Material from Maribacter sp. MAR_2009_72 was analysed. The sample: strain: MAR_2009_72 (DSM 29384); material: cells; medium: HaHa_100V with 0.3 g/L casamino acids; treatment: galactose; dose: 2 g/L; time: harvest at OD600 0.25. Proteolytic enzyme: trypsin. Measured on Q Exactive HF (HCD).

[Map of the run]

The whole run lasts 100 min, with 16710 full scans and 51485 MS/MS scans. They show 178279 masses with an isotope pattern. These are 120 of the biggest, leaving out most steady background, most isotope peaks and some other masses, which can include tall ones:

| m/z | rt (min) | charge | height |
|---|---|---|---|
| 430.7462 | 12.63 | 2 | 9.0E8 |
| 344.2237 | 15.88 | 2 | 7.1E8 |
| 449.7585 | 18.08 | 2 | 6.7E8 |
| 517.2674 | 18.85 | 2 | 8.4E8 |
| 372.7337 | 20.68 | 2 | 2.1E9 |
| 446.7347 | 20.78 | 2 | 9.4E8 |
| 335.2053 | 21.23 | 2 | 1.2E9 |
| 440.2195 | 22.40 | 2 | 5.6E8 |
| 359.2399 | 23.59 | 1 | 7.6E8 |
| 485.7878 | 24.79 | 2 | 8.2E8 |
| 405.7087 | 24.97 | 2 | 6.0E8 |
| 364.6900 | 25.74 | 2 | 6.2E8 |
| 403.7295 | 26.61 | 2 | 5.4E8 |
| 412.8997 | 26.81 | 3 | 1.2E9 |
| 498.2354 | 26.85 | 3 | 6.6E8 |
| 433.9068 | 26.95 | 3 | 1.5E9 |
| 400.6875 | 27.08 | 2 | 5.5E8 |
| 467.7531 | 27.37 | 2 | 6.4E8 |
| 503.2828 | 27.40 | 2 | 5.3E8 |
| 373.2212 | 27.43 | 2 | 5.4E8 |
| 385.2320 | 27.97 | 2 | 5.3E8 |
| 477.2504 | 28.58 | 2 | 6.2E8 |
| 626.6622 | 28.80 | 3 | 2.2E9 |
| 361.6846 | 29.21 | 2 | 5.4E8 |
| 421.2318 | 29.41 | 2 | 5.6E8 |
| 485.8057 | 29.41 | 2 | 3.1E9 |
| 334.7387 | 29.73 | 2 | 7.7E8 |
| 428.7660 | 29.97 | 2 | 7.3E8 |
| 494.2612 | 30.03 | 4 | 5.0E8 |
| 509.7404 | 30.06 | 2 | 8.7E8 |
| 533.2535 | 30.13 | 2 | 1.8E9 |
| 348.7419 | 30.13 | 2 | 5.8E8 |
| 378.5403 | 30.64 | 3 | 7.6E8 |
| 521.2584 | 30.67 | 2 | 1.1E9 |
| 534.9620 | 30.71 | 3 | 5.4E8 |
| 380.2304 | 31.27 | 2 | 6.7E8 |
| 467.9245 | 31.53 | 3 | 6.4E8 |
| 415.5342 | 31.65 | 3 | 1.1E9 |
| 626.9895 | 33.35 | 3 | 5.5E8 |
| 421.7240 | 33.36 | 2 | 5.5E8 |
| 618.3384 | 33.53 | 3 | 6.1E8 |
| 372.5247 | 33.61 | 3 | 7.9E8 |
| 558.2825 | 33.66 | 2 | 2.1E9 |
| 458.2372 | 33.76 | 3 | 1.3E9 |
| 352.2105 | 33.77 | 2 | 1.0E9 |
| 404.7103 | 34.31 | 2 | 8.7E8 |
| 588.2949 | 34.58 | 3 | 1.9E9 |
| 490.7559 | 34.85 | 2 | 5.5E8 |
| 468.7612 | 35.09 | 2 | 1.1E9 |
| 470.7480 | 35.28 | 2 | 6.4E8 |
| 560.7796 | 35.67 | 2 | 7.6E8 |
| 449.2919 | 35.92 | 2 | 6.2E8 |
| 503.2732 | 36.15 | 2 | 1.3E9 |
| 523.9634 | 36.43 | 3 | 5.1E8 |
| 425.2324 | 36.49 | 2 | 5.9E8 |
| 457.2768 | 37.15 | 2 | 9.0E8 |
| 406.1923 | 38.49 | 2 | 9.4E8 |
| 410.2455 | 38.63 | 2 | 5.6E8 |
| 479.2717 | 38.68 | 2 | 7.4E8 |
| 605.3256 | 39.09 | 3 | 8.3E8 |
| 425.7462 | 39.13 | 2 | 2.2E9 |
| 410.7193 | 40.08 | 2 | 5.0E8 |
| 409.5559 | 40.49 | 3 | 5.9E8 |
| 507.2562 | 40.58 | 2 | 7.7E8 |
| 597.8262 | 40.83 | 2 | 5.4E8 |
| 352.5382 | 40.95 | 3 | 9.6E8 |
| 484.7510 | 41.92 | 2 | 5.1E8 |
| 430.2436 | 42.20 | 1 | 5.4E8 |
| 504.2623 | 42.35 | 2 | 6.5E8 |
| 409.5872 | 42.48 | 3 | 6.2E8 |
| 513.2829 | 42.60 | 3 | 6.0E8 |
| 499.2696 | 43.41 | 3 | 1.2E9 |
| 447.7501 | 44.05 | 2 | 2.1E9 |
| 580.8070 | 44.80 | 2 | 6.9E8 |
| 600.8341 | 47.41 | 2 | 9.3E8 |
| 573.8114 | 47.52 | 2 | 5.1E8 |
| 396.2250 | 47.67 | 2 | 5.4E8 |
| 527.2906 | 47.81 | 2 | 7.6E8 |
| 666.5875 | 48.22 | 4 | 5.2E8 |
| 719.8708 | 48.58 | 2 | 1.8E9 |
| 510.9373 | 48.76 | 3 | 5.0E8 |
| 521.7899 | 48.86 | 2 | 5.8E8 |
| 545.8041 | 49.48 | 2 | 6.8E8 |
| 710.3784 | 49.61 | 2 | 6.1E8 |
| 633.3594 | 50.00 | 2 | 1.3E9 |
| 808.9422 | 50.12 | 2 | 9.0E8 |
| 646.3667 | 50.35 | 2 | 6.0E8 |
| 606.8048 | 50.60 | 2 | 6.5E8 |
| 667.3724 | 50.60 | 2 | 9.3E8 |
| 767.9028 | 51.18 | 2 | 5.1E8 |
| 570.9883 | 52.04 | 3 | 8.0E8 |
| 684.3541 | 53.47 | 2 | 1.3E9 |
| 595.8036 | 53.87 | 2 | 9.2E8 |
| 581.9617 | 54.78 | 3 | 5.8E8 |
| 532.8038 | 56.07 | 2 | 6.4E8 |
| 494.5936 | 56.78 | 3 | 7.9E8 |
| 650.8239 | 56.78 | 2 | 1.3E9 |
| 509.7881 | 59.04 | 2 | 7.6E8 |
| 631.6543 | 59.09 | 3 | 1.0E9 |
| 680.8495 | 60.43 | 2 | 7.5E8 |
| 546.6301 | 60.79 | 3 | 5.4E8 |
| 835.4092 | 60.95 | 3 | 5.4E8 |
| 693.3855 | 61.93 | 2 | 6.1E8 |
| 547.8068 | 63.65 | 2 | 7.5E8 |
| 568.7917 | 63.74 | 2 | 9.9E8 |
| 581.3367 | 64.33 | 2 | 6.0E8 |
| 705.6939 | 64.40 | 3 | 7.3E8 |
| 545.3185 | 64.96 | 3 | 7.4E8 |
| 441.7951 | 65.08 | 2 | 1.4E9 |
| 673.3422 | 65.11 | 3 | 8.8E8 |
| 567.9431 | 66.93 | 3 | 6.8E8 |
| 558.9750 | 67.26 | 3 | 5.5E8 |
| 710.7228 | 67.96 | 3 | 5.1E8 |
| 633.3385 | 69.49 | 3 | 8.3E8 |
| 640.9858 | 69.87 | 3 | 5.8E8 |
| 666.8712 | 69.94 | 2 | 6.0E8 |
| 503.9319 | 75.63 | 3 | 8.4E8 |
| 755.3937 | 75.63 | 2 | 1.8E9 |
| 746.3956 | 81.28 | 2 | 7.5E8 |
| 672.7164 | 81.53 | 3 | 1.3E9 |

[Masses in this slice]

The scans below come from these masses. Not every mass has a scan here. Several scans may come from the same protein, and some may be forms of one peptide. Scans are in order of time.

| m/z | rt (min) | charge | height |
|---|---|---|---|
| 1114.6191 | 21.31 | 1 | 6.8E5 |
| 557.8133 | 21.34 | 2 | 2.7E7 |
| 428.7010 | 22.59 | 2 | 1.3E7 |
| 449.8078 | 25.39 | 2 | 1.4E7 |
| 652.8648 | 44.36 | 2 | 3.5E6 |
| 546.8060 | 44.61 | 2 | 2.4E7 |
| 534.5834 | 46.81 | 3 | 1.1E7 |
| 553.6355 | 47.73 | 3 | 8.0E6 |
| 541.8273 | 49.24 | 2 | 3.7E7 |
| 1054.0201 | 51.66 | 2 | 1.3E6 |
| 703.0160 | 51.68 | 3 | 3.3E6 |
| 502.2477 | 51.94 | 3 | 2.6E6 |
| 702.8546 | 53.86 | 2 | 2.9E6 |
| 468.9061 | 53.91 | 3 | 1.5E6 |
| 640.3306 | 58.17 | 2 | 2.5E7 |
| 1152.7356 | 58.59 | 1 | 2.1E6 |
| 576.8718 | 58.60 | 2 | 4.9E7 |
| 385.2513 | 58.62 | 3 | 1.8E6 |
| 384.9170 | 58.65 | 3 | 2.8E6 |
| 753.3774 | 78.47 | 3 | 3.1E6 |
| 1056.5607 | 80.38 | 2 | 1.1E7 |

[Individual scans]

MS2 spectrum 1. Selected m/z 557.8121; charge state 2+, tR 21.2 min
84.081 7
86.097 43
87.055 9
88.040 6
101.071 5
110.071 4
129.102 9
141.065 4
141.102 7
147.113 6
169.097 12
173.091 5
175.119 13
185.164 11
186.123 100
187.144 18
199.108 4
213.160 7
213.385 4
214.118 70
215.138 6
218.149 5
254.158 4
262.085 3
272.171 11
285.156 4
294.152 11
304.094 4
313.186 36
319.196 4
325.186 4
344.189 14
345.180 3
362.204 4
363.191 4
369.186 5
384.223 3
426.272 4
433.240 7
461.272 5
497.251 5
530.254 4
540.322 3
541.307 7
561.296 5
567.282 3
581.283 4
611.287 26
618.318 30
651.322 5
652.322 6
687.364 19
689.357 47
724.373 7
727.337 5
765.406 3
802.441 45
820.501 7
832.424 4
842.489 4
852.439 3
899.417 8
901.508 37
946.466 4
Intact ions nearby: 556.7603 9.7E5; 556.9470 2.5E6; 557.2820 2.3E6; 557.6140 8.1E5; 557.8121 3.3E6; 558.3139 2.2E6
Assignments:
147.113 → y1+ +K
218.149 → y2+ +A
319.196 → y3+ +T
433.240 → y5+ +GG
561.296 → y6+ +Q
618.318 → y7+ +G
689.357 → y8+ +A
345.180 → y8++
802.441 → y9+ +L
901.508 → y10+ +V
214.118 → b2+ +NV
313.186 → b3+ +V
426.272 → b4+ +L
129.102 → y1-H2O+
87.055 → a1+
186.123 → a2+
173.091 → TA internal
185.164 → VL-CO internal
213.160 → VL internal
84.081 → K-NH3 immonium
86.097 → L/I immonium
101.071 → Q immonium
Best match: NVVLAGQGGTAK
Probability correct: 99%
Source protein: Saccharopine dehydrogenase, NADP-dependent (SAMN05192545_3773, A0ABY0UZJ6, Maribacter dokdonensis)
Probably co-isolated: RPDAGNINGSPETAAAK (3+, m/z 556.95): b3+ 369.186, y5+ 461.272, b6+ 611.287, y7+ 687.364, b7+ 724.373

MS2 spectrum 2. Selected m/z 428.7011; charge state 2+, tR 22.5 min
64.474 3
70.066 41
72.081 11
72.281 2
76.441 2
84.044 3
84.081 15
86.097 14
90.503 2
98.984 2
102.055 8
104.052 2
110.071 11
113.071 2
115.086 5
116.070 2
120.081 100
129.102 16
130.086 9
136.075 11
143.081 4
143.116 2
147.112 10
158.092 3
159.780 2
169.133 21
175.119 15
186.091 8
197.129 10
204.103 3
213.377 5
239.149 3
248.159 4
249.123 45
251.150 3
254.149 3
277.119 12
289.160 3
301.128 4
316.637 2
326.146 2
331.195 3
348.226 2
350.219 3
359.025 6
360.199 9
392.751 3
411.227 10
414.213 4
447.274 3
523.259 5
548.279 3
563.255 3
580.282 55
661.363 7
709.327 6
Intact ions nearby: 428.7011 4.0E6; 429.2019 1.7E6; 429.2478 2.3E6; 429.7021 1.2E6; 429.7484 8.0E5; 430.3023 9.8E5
Assignments:
175.119 → y1+ +R
289.160 → y2+ +N
360.199 → y3+ +A
523.259 → y4+ +Y
580.282 → y5+ +G
709.327 → y6+ +E
277.119 → b2+ +FE
158.092 → y1-NH3+
563.255 → y5-NH3+
249.123 → a2+
84.044 → E-H2O immonium
102.055 → E immonium
120.081 → F immonium
136.075 → Y immonium
Best match: FEGYANR
Probability correct: 99%
Source protein: Saccharopine dehydrogenase, NADP-dependent (SAMN05192545_3773, A0ABY0UZJ6, Maribacter dokdonensis)

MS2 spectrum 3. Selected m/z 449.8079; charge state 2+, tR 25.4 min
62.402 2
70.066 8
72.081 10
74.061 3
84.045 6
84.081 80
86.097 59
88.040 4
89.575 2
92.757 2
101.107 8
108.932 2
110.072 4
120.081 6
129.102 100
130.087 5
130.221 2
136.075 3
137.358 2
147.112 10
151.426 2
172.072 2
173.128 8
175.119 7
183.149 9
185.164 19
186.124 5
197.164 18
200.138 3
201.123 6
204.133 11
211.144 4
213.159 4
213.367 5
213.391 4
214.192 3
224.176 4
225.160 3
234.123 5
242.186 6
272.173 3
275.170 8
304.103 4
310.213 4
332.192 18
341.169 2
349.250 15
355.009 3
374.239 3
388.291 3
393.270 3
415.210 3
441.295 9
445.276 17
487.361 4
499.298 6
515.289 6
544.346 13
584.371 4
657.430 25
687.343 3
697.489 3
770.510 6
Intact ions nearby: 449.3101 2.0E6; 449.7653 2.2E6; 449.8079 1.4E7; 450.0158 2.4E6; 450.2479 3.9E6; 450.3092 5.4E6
Assignments:
147.112 → y1+ +K
204.133 → y2+ +G
275.170 → y3+ +A
332.192 → y4+ +G
445.276 → y5+ +I
544.346 → y6+ +V
657.430 → y7+ +L
770.510 → y8+ +I
242.186 → b2+ +KI
129.102 → y1-H2O+
130.087 → y1-NH3+
186.124 → y2-H2O+
224.176 → b2-H2O+
225.160 → b2-NH3+
101.107 → a1+
214.192 → a2+
441.295 → precursor-NH3++
72.081 → V immonium
84.081 → K-NH3 immonium
86.097 → L/I immonium
Best match: KILVIGAGK
Probability correct: 98%
Source protein: Saccharopine dehydrogenase, NADP-dependent (SAMN05192545_3773, A0ABY0UZJ6, Maribacter dokdonensis)

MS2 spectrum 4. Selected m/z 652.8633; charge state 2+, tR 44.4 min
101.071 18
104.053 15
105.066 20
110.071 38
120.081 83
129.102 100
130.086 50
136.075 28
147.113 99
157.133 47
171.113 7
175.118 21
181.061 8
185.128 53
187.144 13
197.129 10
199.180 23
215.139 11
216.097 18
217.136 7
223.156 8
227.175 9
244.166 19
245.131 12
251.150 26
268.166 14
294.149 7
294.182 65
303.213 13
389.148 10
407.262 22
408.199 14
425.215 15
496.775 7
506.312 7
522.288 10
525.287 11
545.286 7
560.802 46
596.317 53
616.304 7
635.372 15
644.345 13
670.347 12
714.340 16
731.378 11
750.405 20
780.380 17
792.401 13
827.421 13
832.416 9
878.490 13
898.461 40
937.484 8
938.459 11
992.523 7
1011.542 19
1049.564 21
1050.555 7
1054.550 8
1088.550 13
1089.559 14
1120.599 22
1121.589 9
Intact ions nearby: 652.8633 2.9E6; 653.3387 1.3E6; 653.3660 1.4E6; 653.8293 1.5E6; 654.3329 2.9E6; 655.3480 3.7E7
Assignments: none
Best match: none found

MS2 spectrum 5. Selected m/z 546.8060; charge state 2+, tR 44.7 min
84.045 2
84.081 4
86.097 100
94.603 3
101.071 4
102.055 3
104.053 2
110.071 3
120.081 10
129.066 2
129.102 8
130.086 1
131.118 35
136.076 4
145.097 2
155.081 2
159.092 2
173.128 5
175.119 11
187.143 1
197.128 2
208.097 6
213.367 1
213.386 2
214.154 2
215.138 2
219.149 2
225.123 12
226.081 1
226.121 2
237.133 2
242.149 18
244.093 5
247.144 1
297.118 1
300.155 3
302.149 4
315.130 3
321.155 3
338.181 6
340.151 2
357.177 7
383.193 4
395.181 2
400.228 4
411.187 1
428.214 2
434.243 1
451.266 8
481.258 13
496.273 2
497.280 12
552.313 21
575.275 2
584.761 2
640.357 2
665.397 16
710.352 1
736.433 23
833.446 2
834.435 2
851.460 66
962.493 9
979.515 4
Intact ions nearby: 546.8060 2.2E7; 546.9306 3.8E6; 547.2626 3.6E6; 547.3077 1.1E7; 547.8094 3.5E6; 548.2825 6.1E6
Assignments:
175.119 → y1+ +R
338.181 → y2+ +Y
451.266 → y3+ +I
552.313 → y4+ +T
665.397 → y5+ +L
736.433 → y6+ +A
851.460 → y7+ +D
979.515 → y8+ +Q
242.149 → b2+ +LQ
357.177 → b3+ +D
428.214 → b4+ +A
321.155 → y2-NH3+
434.243 → y3-NH3+
833.446 → y7-H2O+
834.435 → y7-NH3+
962.493 → y8-NH3+
481.258 → y8-H2O++
225.123 → b2-NH3+
340.151 → b3-NH3+
411.187 → b4-NH3+
214.154 → a2+
187.143 → LT-CO internal
197.128 → LT-H2O internal
215.138 → LT internal
244.093 → QD internal
300.155 → DAL internal
315.130 → QDA internal
84.045 → Q-NH3 immonium
86.097 → L/I immonium
101.071 → Q immonium
136.076 → Y immonium
Best match: LQDALTIYR
Probability correct: 99%
Source protein: Saccharopine dehydrogenase, NADP-dependent (SAMN05192545_3773, A0ABY0UZJ6, Maribacter dokdonensis)

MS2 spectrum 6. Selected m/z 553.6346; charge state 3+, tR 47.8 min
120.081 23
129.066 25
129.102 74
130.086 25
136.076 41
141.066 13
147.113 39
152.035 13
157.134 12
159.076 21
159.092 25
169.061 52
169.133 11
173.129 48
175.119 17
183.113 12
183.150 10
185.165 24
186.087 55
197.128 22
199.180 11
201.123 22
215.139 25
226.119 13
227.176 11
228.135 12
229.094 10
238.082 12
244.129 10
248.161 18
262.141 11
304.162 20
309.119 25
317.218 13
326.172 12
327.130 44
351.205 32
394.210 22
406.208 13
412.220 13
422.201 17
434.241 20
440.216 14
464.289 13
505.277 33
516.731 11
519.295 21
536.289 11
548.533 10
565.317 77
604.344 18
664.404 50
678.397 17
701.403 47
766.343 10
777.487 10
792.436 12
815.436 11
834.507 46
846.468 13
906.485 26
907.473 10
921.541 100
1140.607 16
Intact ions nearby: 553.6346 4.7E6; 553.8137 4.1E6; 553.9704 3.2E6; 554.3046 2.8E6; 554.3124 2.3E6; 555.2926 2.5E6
Assignments:
147.113 → y1+ +K
248.161 → y2+ +T
434.241 → y3+ +W
505.277 → y4+ +A
604.344 → y5+ +V
701.403 → y6+ +P
351.205 → y6++
815.436 → y7+ +N
1140.607 → y10+ +PLD
228.135 → b2+ +LN
519.295 → b4+ +KY
129.102 → y1-H2O+
130.086 → y1-NH3+
326.172 → PLD internal
327.130 → DNP internal
406.208 → NKY internal
440.216 → PLDN internal
136.076 → Y immonium
159.092 → W immonium
Best match: LNKYPLDNPVAWTK
Probability correct: 99%
Probably co-isolated: GQSGLVTFGIK (2+, m/z 553.81): b2+ 186.087, y3+ 317.218, y4+ 464.289, y6+ 664.404, y7+ 777.487, y8+ 834.507, y9+ 921.541

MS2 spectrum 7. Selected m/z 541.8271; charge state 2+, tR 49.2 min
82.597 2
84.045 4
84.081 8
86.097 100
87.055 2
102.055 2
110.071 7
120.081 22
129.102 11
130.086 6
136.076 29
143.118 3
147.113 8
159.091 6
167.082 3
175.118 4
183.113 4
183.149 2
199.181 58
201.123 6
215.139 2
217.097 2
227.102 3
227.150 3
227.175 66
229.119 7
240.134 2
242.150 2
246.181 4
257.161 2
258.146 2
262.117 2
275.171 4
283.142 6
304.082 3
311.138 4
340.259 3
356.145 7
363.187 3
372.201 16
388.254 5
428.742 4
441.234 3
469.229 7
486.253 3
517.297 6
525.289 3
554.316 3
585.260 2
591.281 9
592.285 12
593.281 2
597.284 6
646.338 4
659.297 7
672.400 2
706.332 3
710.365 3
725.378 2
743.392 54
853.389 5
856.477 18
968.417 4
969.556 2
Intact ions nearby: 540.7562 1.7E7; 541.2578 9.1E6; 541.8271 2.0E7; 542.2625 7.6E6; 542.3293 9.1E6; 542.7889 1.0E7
Assignments:
147.113 → y1+ +K
275.171 → y2+ +Q
388.254 → y3+ +L
517.297 → y4+ +E
646.338 → y5+ +E
743.392 → y6+ +P
372.201 → y6++
856.477 → y7+ +L
428.742 → y7++
969.556 → y8+ +L
227.175 → b2+ +IL
340.259 → b3+ +L
129.102 → y1-H2O+
130.086 → y1-NH3+
257.161 → y2-H2O+
258.146 → y2-NH3+
725.378 → y6-H2O+
199.181 → a2+
227.102 → PE internal
242.150 → LQ internal
356.145 → PEE internal
469.229 → LPEE internal
597.284 → PEELQ internal
84.045 → E-H2O immonium
84.081 → K-NH3 immonium
86.097 → L/I immonium
102.055 → E immonium
Best match: ILLPEELQK
Probability correct: 99%
Source protein: DUF4197 domain-containing protein (V1I91_16935, A0ABU7IXV9, Maribacter cobaltidurans)

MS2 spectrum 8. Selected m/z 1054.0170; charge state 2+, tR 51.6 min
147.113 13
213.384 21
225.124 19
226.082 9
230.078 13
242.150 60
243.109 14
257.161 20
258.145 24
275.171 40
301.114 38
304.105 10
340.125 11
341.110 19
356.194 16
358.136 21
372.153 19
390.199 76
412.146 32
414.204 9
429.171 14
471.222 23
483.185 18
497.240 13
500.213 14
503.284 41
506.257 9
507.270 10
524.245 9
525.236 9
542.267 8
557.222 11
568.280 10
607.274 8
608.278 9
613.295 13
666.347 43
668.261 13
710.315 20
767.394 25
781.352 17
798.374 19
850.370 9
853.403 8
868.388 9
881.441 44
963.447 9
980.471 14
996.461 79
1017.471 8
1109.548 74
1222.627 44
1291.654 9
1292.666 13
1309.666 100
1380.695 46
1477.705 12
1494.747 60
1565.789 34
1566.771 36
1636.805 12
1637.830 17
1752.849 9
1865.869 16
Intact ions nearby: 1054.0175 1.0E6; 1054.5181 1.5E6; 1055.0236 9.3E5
Assignments:
147.113 → y1+ +K
275.171 → y2+ +Q
390.199 → y3+ +D
503.284 → y4+ +I
666.347 → y5+ +Y
767.394 → y6+ +T
881.441 → y7+ +N
996.461 → y8+ +D
1109.548 → y9+ +I
1222.627 → y10+ +L
1309.666 → y11+ +S
1380.695 → y12+ +A
1494.747 → y13+ +N
1565.789 → y14+ +A
1636.805 → y15+ +A
1865.869 → y17+ +ND
242.150 → b2+ +IQ
356.194 → b3+ +N
471.222 → b4+ +D
542.267 → b5+ +A
613.295 → b6+ +A
798.374 → b8+ +NA
257.161 → y2-H2O+
258.145 → y2-NH3+
1291.654 → y11-H2O+
1477.705 → y13-NH3+
225.124 → b2-NH3+
524.245 → b5-H2O+
525.236 → b5-NH3+
710.315 → b7-NH3+
781.352 → b8-NH3+
868.388 → b9-NH3+
980.471 → b10-H2O+
230.078 → ND internal
243.109 → QN internal
301.114 → NDA internal
358.136 → QND internal
372.153 → NDAA internal
429.171 → QNDA internal
1292.666 → y11-H2O+ iso1
Best match: IQNDAANASLIDNTYIDQK
Probability correct: 99%

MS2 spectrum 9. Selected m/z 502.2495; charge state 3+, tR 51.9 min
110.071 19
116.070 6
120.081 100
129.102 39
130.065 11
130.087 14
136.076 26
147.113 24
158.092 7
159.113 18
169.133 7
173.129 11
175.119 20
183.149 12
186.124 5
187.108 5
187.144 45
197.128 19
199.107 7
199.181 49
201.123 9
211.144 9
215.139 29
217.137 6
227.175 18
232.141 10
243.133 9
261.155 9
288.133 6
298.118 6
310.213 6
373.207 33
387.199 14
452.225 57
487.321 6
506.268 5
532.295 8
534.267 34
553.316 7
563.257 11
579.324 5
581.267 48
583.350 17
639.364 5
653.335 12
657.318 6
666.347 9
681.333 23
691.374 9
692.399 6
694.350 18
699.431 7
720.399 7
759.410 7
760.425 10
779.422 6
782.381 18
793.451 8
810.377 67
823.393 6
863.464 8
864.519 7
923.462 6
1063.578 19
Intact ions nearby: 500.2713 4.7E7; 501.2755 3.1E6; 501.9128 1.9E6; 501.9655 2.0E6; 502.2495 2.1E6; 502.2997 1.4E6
Assignments:
175.119 → y1+ +R
232.141 → y2+ +G
452.225 → y4+ +GY
581.267 → y5+ +E
694.350 → y6+ +I
823.393 → y7+ +E
387.199 → b3+ +RTE
534.267 → b4+ +F
681.333 → b5+ +F
810.377 → b6+ +E
923.462 → b7+ +I
158.092 → y1-NH3+
563.257 → y5-H2O+
506.268 → a4+
653.335 → a5+
782.381 → a6+
215.139 → EI-CO internal
243.133 → EI internal
120.081 → F immonium
136.076 → Y immonium
Best match: RTEFFEIEGYGR selected as M+1
Probability correct: 99%
Source protein: Saccharopine dehydrogenase, NADP-dependent (SAMN05192545_3773, A0ABY0UZJ6, Maribacter dokdonensis)

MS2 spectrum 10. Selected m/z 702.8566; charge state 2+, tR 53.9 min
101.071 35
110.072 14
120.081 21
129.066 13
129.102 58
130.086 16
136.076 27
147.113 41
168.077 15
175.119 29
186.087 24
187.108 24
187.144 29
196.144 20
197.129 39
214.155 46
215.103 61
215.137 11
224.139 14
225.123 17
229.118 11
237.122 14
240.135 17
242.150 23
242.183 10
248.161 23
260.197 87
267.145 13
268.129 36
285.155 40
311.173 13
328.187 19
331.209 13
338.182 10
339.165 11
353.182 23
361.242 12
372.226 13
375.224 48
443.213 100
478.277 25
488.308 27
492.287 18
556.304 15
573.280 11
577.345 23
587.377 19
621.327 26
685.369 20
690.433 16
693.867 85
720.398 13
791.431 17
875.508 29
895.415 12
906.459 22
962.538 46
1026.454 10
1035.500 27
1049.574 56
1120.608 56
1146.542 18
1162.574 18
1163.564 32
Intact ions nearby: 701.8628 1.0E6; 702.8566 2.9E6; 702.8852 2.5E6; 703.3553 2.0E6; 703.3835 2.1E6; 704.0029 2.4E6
Assignments:
147.113 → y1+ +K
248.161 → y2+ +T
361.242 → y3+ +L
492.287 → y4+ +M
621.327 → y5+ +E
720.398 → y6+ +V
791.431 → y7+ +A
906.459 → y8+ +D
1035.500 → y9+ +E
1163.564 → y10+ +Q
242.150 → b2+ +QI
129.102 → y1-H2O+
130.086 → y1-NH3+
1146.542 → y10-NH3+
573.280 → y10-H2O++
224.139 → b2-H2O+
225.123 → b2-NH3+
353.182 → b3-NH3+
895.415 → b8-H2O+
1026.454 → b9-H2O+
101.071 → a1+
214.155 → a2+
Best match: QIQEDAVEMLTK
Probability correct: 99%
Probably co-isolated: QGVASSGQIVFGVR (2+, m/z 702.89): y1+ 175.119, b2+ 186.087, b3+ 285.155, y3+ 331.209, y4+ 478.277, y5+ 577.345, y6+ 690.433, y8+ 875.508, y9+ 962.538, y10+ 1049.574, y11+ 1120.608

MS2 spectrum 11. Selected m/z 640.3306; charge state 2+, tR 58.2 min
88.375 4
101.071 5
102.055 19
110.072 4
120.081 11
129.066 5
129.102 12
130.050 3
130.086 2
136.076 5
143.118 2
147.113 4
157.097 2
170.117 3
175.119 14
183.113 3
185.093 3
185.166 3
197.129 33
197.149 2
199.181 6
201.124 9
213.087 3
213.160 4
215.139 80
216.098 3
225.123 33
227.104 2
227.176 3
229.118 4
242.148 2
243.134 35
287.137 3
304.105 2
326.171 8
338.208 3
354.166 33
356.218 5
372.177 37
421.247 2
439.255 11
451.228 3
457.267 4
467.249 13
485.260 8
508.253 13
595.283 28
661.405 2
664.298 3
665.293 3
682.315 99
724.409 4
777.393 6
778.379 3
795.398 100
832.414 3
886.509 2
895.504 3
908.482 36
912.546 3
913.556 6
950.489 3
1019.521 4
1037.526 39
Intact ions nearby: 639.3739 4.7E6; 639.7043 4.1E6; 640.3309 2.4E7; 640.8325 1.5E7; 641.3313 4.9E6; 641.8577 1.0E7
Assignments:
175.119 → y1+ +R
451.228 → y3+ +FE
508.253 → y4+ +G
595.283 → y5+ +S
682.315 → y6+ +S
795.398 → y7+ +L
908.482 → y8+ +I
1037.526 → y9+ +E
243.134 → b2+ +EI
372.177 → b3+ +E
485.260 → b4+ +I
287.137 → y2-NH3+
665.293 → y6-NH3+
777.393 → y7-H2O+
778.379 → y7-NH3+
1019.521 → y9-H2O+
225.123 → b2-H2O+
354.166 → b3-H2O+
467.249 → b4-H2O+
102.055 → a1+
215.139 → a2+
457.267 → a4+
183.113 → LS-H2O internal
199.181 → IL-CO internal
201.124 → LS internal
227.176 → IL internal
338.208 → IEI-H2O internal
356.218 → IEI internal
120.081 → F immonium
Best match: EIEILSSGFER
Probability correct: 99%

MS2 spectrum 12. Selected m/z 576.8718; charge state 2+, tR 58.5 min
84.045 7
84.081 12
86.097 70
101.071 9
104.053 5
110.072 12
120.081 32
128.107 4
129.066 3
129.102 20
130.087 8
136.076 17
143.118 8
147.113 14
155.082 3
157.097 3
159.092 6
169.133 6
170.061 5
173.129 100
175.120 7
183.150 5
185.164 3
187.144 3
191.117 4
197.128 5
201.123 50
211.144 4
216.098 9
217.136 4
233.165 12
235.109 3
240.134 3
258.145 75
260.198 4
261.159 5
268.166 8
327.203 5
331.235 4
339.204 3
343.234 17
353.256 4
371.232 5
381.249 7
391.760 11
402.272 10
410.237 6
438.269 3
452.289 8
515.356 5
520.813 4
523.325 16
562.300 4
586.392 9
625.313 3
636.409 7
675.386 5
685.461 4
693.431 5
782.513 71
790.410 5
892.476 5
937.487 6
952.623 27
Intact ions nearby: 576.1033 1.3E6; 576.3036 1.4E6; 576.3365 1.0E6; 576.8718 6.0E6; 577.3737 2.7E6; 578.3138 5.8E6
Assignments:
147.113 → y1+ +K
260.198 → y2+ +L
331.235 → y3+ +A
402.272 → y4+ +A
515.356 → y5+ +I
586.392 → y6+ +A
685.461 → y7+ +V
343.234 → y7++
782.513 → y8+ +P
391.760 → y8++
952.623 → y10+ +GL
201.123 → b2+ +TV
258.145 → b3+ +G
371.232 → b4+ +L
129.102 → y1-H2O+
130.087 → y1-NH3+
240.134 → b3-H2O+
173.129 → a2+
157.097 → VG internal
169.133 → PV-CO internal
183.150 → LP-CO internal
197.128 → PV internal
211.144 → LP internal
268.166 → GLP internal
327.203 → AIAA internal
381.249 → LPVA internal
452.289 → PVAIA internal
523.325 → PVAIAA internal
84.081 → K-NH3 immonium
86.097 → L/I immonium
Best match: TVGLPVAIAALK
Probability correct: 99%
Source protein: a variant or close relative of Saccharopine dehydrogenase, NADP-dependent (SAMN05192545_3773, A0ABY0UZJ6, Maribacter dokdonensis)

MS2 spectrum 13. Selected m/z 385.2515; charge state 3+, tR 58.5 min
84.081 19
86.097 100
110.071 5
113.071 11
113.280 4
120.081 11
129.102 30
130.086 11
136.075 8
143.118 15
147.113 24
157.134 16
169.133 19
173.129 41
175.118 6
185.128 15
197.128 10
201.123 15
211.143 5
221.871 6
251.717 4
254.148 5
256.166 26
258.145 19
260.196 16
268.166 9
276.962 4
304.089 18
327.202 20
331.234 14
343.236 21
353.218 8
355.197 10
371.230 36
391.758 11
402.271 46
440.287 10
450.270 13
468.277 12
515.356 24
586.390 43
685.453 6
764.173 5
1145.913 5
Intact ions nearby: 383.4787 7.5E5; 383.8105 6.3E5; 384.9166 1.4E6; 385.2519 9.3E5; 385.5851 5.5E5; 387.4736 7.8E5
Assignments:
147.113 → y1+ +K
260.196 → y2+ +L
331.234 → y3+ +A
402.271 → y4+ +A
515.356 → y5+ +I
586.390 → y6+ +A
685.453 → y7+ +V
343.236 → y7++
391.758 → y8++ +P
201.123 → b2+ +TV
258.145 → b3+ +G
371.230 → b4+ +L
468.277 → b5+ +P
129.102 → y1-H2O+
130.086 → y1-NH3+
353.218 → b4-H2O+
450.270 → b5-H2O+
173.129 → a2+
440.287 → a5+
157.134 → AI-CO internal
169.133 → PV-CO internal
185.128 → AI internal
197.128 → PV internal
211.143 → LP internal
256.166 → AIA internal
268.166 → GLP internal
327.202 → AIAA internal
84.081 → K-NH3 immonium
86.097 → L/I immonium
Best match: TVGLPVAIAALK selected as M+1
Probability correct: 99%
Source protein: a variant or close relative of Saccharopine dehydrogenase, NADP-dependent (SAMN05192545_3773, A0ABY0UZJ6, Maribacter dokdonensis)

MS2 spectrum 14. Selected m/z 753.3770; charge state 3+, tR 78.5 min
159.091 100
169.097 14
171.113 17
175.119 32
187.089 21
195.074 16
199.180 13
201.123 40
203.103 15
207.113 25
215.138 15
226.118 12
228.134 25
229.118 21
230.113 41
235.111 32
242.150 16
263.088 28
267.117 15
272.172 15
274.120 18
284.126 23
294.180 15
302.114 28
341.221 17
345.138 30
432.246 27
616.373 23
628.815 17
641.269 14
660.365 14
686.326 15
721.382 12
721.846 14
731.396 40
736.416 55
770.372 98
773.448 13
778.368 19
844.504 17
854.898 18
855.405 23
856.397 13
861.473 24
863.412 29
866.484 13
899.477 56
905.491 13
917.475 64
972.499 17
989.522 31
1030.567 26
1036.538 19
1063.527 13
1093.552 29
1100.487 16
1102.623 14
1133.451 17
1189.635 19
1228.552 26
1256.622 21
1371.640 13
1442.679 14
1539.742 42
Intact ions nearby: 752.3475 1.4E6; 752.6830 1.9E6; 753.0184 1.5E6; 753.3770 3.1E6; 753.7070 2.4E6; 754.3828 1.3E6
Assignments:
432.246 → y4+
616.373 → y6+ +AI
731.396 → y7+ +D
917.475 → y8+ +W
1030.567 → y9+ +I
1100.487 → b10+
1228.552 → b11+ +Q
899.477 → y8-H2O+
721.382 → y13-H2O++
242.150 → AIG internal
341.221 → AIGV internal
159.091 → W immonium
Best match: AGFGWE[+14.0157]HGPFQIWDAIGVEK
Probability correct: 35%

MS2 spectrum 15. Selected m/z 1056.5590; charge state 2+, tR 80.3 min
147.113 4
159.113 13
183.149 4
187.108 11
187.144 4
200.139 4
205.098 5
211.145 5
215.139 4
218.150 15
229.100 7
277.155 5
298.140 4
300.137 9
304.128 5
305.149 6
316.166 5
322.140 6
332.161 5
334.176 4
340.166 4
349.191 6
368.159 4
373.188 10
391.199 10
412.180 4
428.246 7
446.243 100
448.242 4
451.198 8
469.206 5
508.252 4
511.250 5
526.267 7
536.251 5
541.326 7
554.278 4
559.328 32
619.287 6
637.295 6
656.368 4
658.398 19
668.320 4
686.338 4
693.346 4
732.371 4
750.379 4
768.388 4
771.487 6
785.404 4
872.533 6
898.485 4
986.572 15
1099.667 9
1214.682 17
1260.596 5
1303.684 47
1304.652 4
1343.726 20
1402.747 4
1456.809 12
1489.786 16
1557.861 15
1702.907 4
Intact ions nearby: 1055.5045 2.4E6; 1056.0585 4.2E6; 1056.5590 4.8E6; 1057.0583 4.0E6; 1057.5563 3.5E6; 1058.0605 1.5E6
Assignments:
147.113 → y1+ +K
218.150 → y2+ +A
349.191 → y3+ +M
446.243 → y4+ +P
559.328 → y5+ +L
658.398 → y6+ +V
771.487 → y7+ +I
872.533 → y8+ +T
986.572 → y9+ +N
1214.682 → y11+ +DI
1343.726 → y12+ +E
1456.809 → y13+ +L
1557.861 → y14+ +T
187.108 → b2+ +SV
334.176 → b3+ +F
391.199 → b4+ +G
768.388 → b7+ +YTL
200.139 → y2-H2O+
332.161 → y3-NH3+
541.326 → y10-H2O++
1702.907 → y15-H2O+
316.166 → b3-H2O+
373.188 → b4-H2O+
536.251 → b5-H2O+
637.295 → b6-H2O+
750.379 → b7-H2O+
159.113 → a2+
183.149 → LP-CO internal
187.144 → TL-CO internal
205.098 → FG internal
211.145 → LP internal
215.139 → TL internal
229.100 → PM internal
300.137 → PMA internal
304.128 → GYT-H2O internal
322.140 → GYT internal
368.159 → FGY internal
469.206 → FGYT internal
Best match: SVFGYTLEDINTIVLPMAK selected as M+1
Probability correct: 99%

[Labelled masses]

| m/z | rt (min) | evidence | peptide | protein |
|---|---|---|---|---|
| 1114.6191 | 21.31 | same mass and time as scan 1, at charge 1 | NVVLAGQGGTAK | Saccharopine dehydrogenase, NADP-dependent (A0ABY0UZJ6) |
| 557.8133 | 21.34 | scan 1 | NVVLAGQGGTAK | Saccharopine dehydrogenase, NADP-dependent (A0ABY0UZJ6) |
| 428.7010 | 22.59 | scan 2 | FEGYANR | Saccharopine dehydrogenase, NADP-dependent (A0ABY0UZJ6) |
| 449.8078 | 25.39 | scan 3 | KILVIGAGK | Saccharopine dehydrogenase, NADP-dependent (A0ABY0UZJ6) |
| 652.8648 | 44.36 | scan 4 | unknown | - |
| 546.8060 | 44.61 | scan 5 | LQDALTIYR | Saccharopine dehydrogenase, NADP-dependent (A0ABY0UZJ6) |
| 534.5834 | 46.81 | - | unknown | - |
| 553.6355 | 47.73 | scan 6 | LNKYPLDNPVAWTK | - |
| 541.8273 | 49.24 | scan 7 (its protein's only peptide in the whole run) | ILLPEELQK | DUF4197 domain-containing protein (A0ABU7IXV9) (rests on one peptide) |
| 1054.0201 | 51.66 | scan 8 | IQNDAANASLIDNTYIDQK | - |
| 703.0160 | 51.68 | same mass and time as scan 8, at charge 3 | IQNDAANASLIDNTYIDQK | - |
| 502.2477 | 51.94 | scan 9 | RTEFFEIEGYGR selected as M+1 | Saccharopine dehydrogenase, NADP-dependent (A0ABY0UZJ6) |
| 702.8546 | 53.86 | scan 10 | QIQEDAVEMLTK | - |
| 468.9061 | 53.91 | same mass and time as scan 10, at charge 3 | QIQEDAVEMLTK | - |
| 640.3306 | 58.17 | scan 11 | EIEILSSGFER | - |
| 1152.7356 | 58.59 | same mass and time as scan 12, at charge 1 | TVGLPVAIAALK | a variant or close relative of Saccharopine dehydrogenase, NADP-dependent (A0ABY0UZJ6) |
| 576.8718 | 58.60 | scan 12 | TVGLPVAIAALK | a variant or close relative of Saccharopine dehydrogenase, NADP-dependent (A0ABY0UZJ6) |
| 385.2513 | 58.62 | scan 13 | TVGLPVAIAALK selected as M+1 | a variant or close relative of Saccharopine dehydrogenase, NADP-dependent (A0ABY0UZJ6) |
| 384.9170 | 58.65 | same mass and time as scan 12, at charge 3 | TVGLPVAIAALK | a variant or close relative of Saccharopine dehydrogenase, NADP-dependent (A0ABY0UZJ6) |
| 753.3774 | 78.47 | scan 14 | AGFGWE[+14.0157]HGPFQIWDAIGVEK (only a guess) | - |
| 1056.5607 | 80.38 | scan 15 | SVFGYTLEDINTIVLPMAK selected as M+1 | - |

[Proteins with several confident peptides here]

- Scans 1, 2, 3, 5, 9, 12 and 13: 6 peptides of Saccharopine dehydrogenase, NADP-dependent (SAMN05192545_3773, A0ABY0UZJ6, Maribacter dokdonensis) or of its close relatives.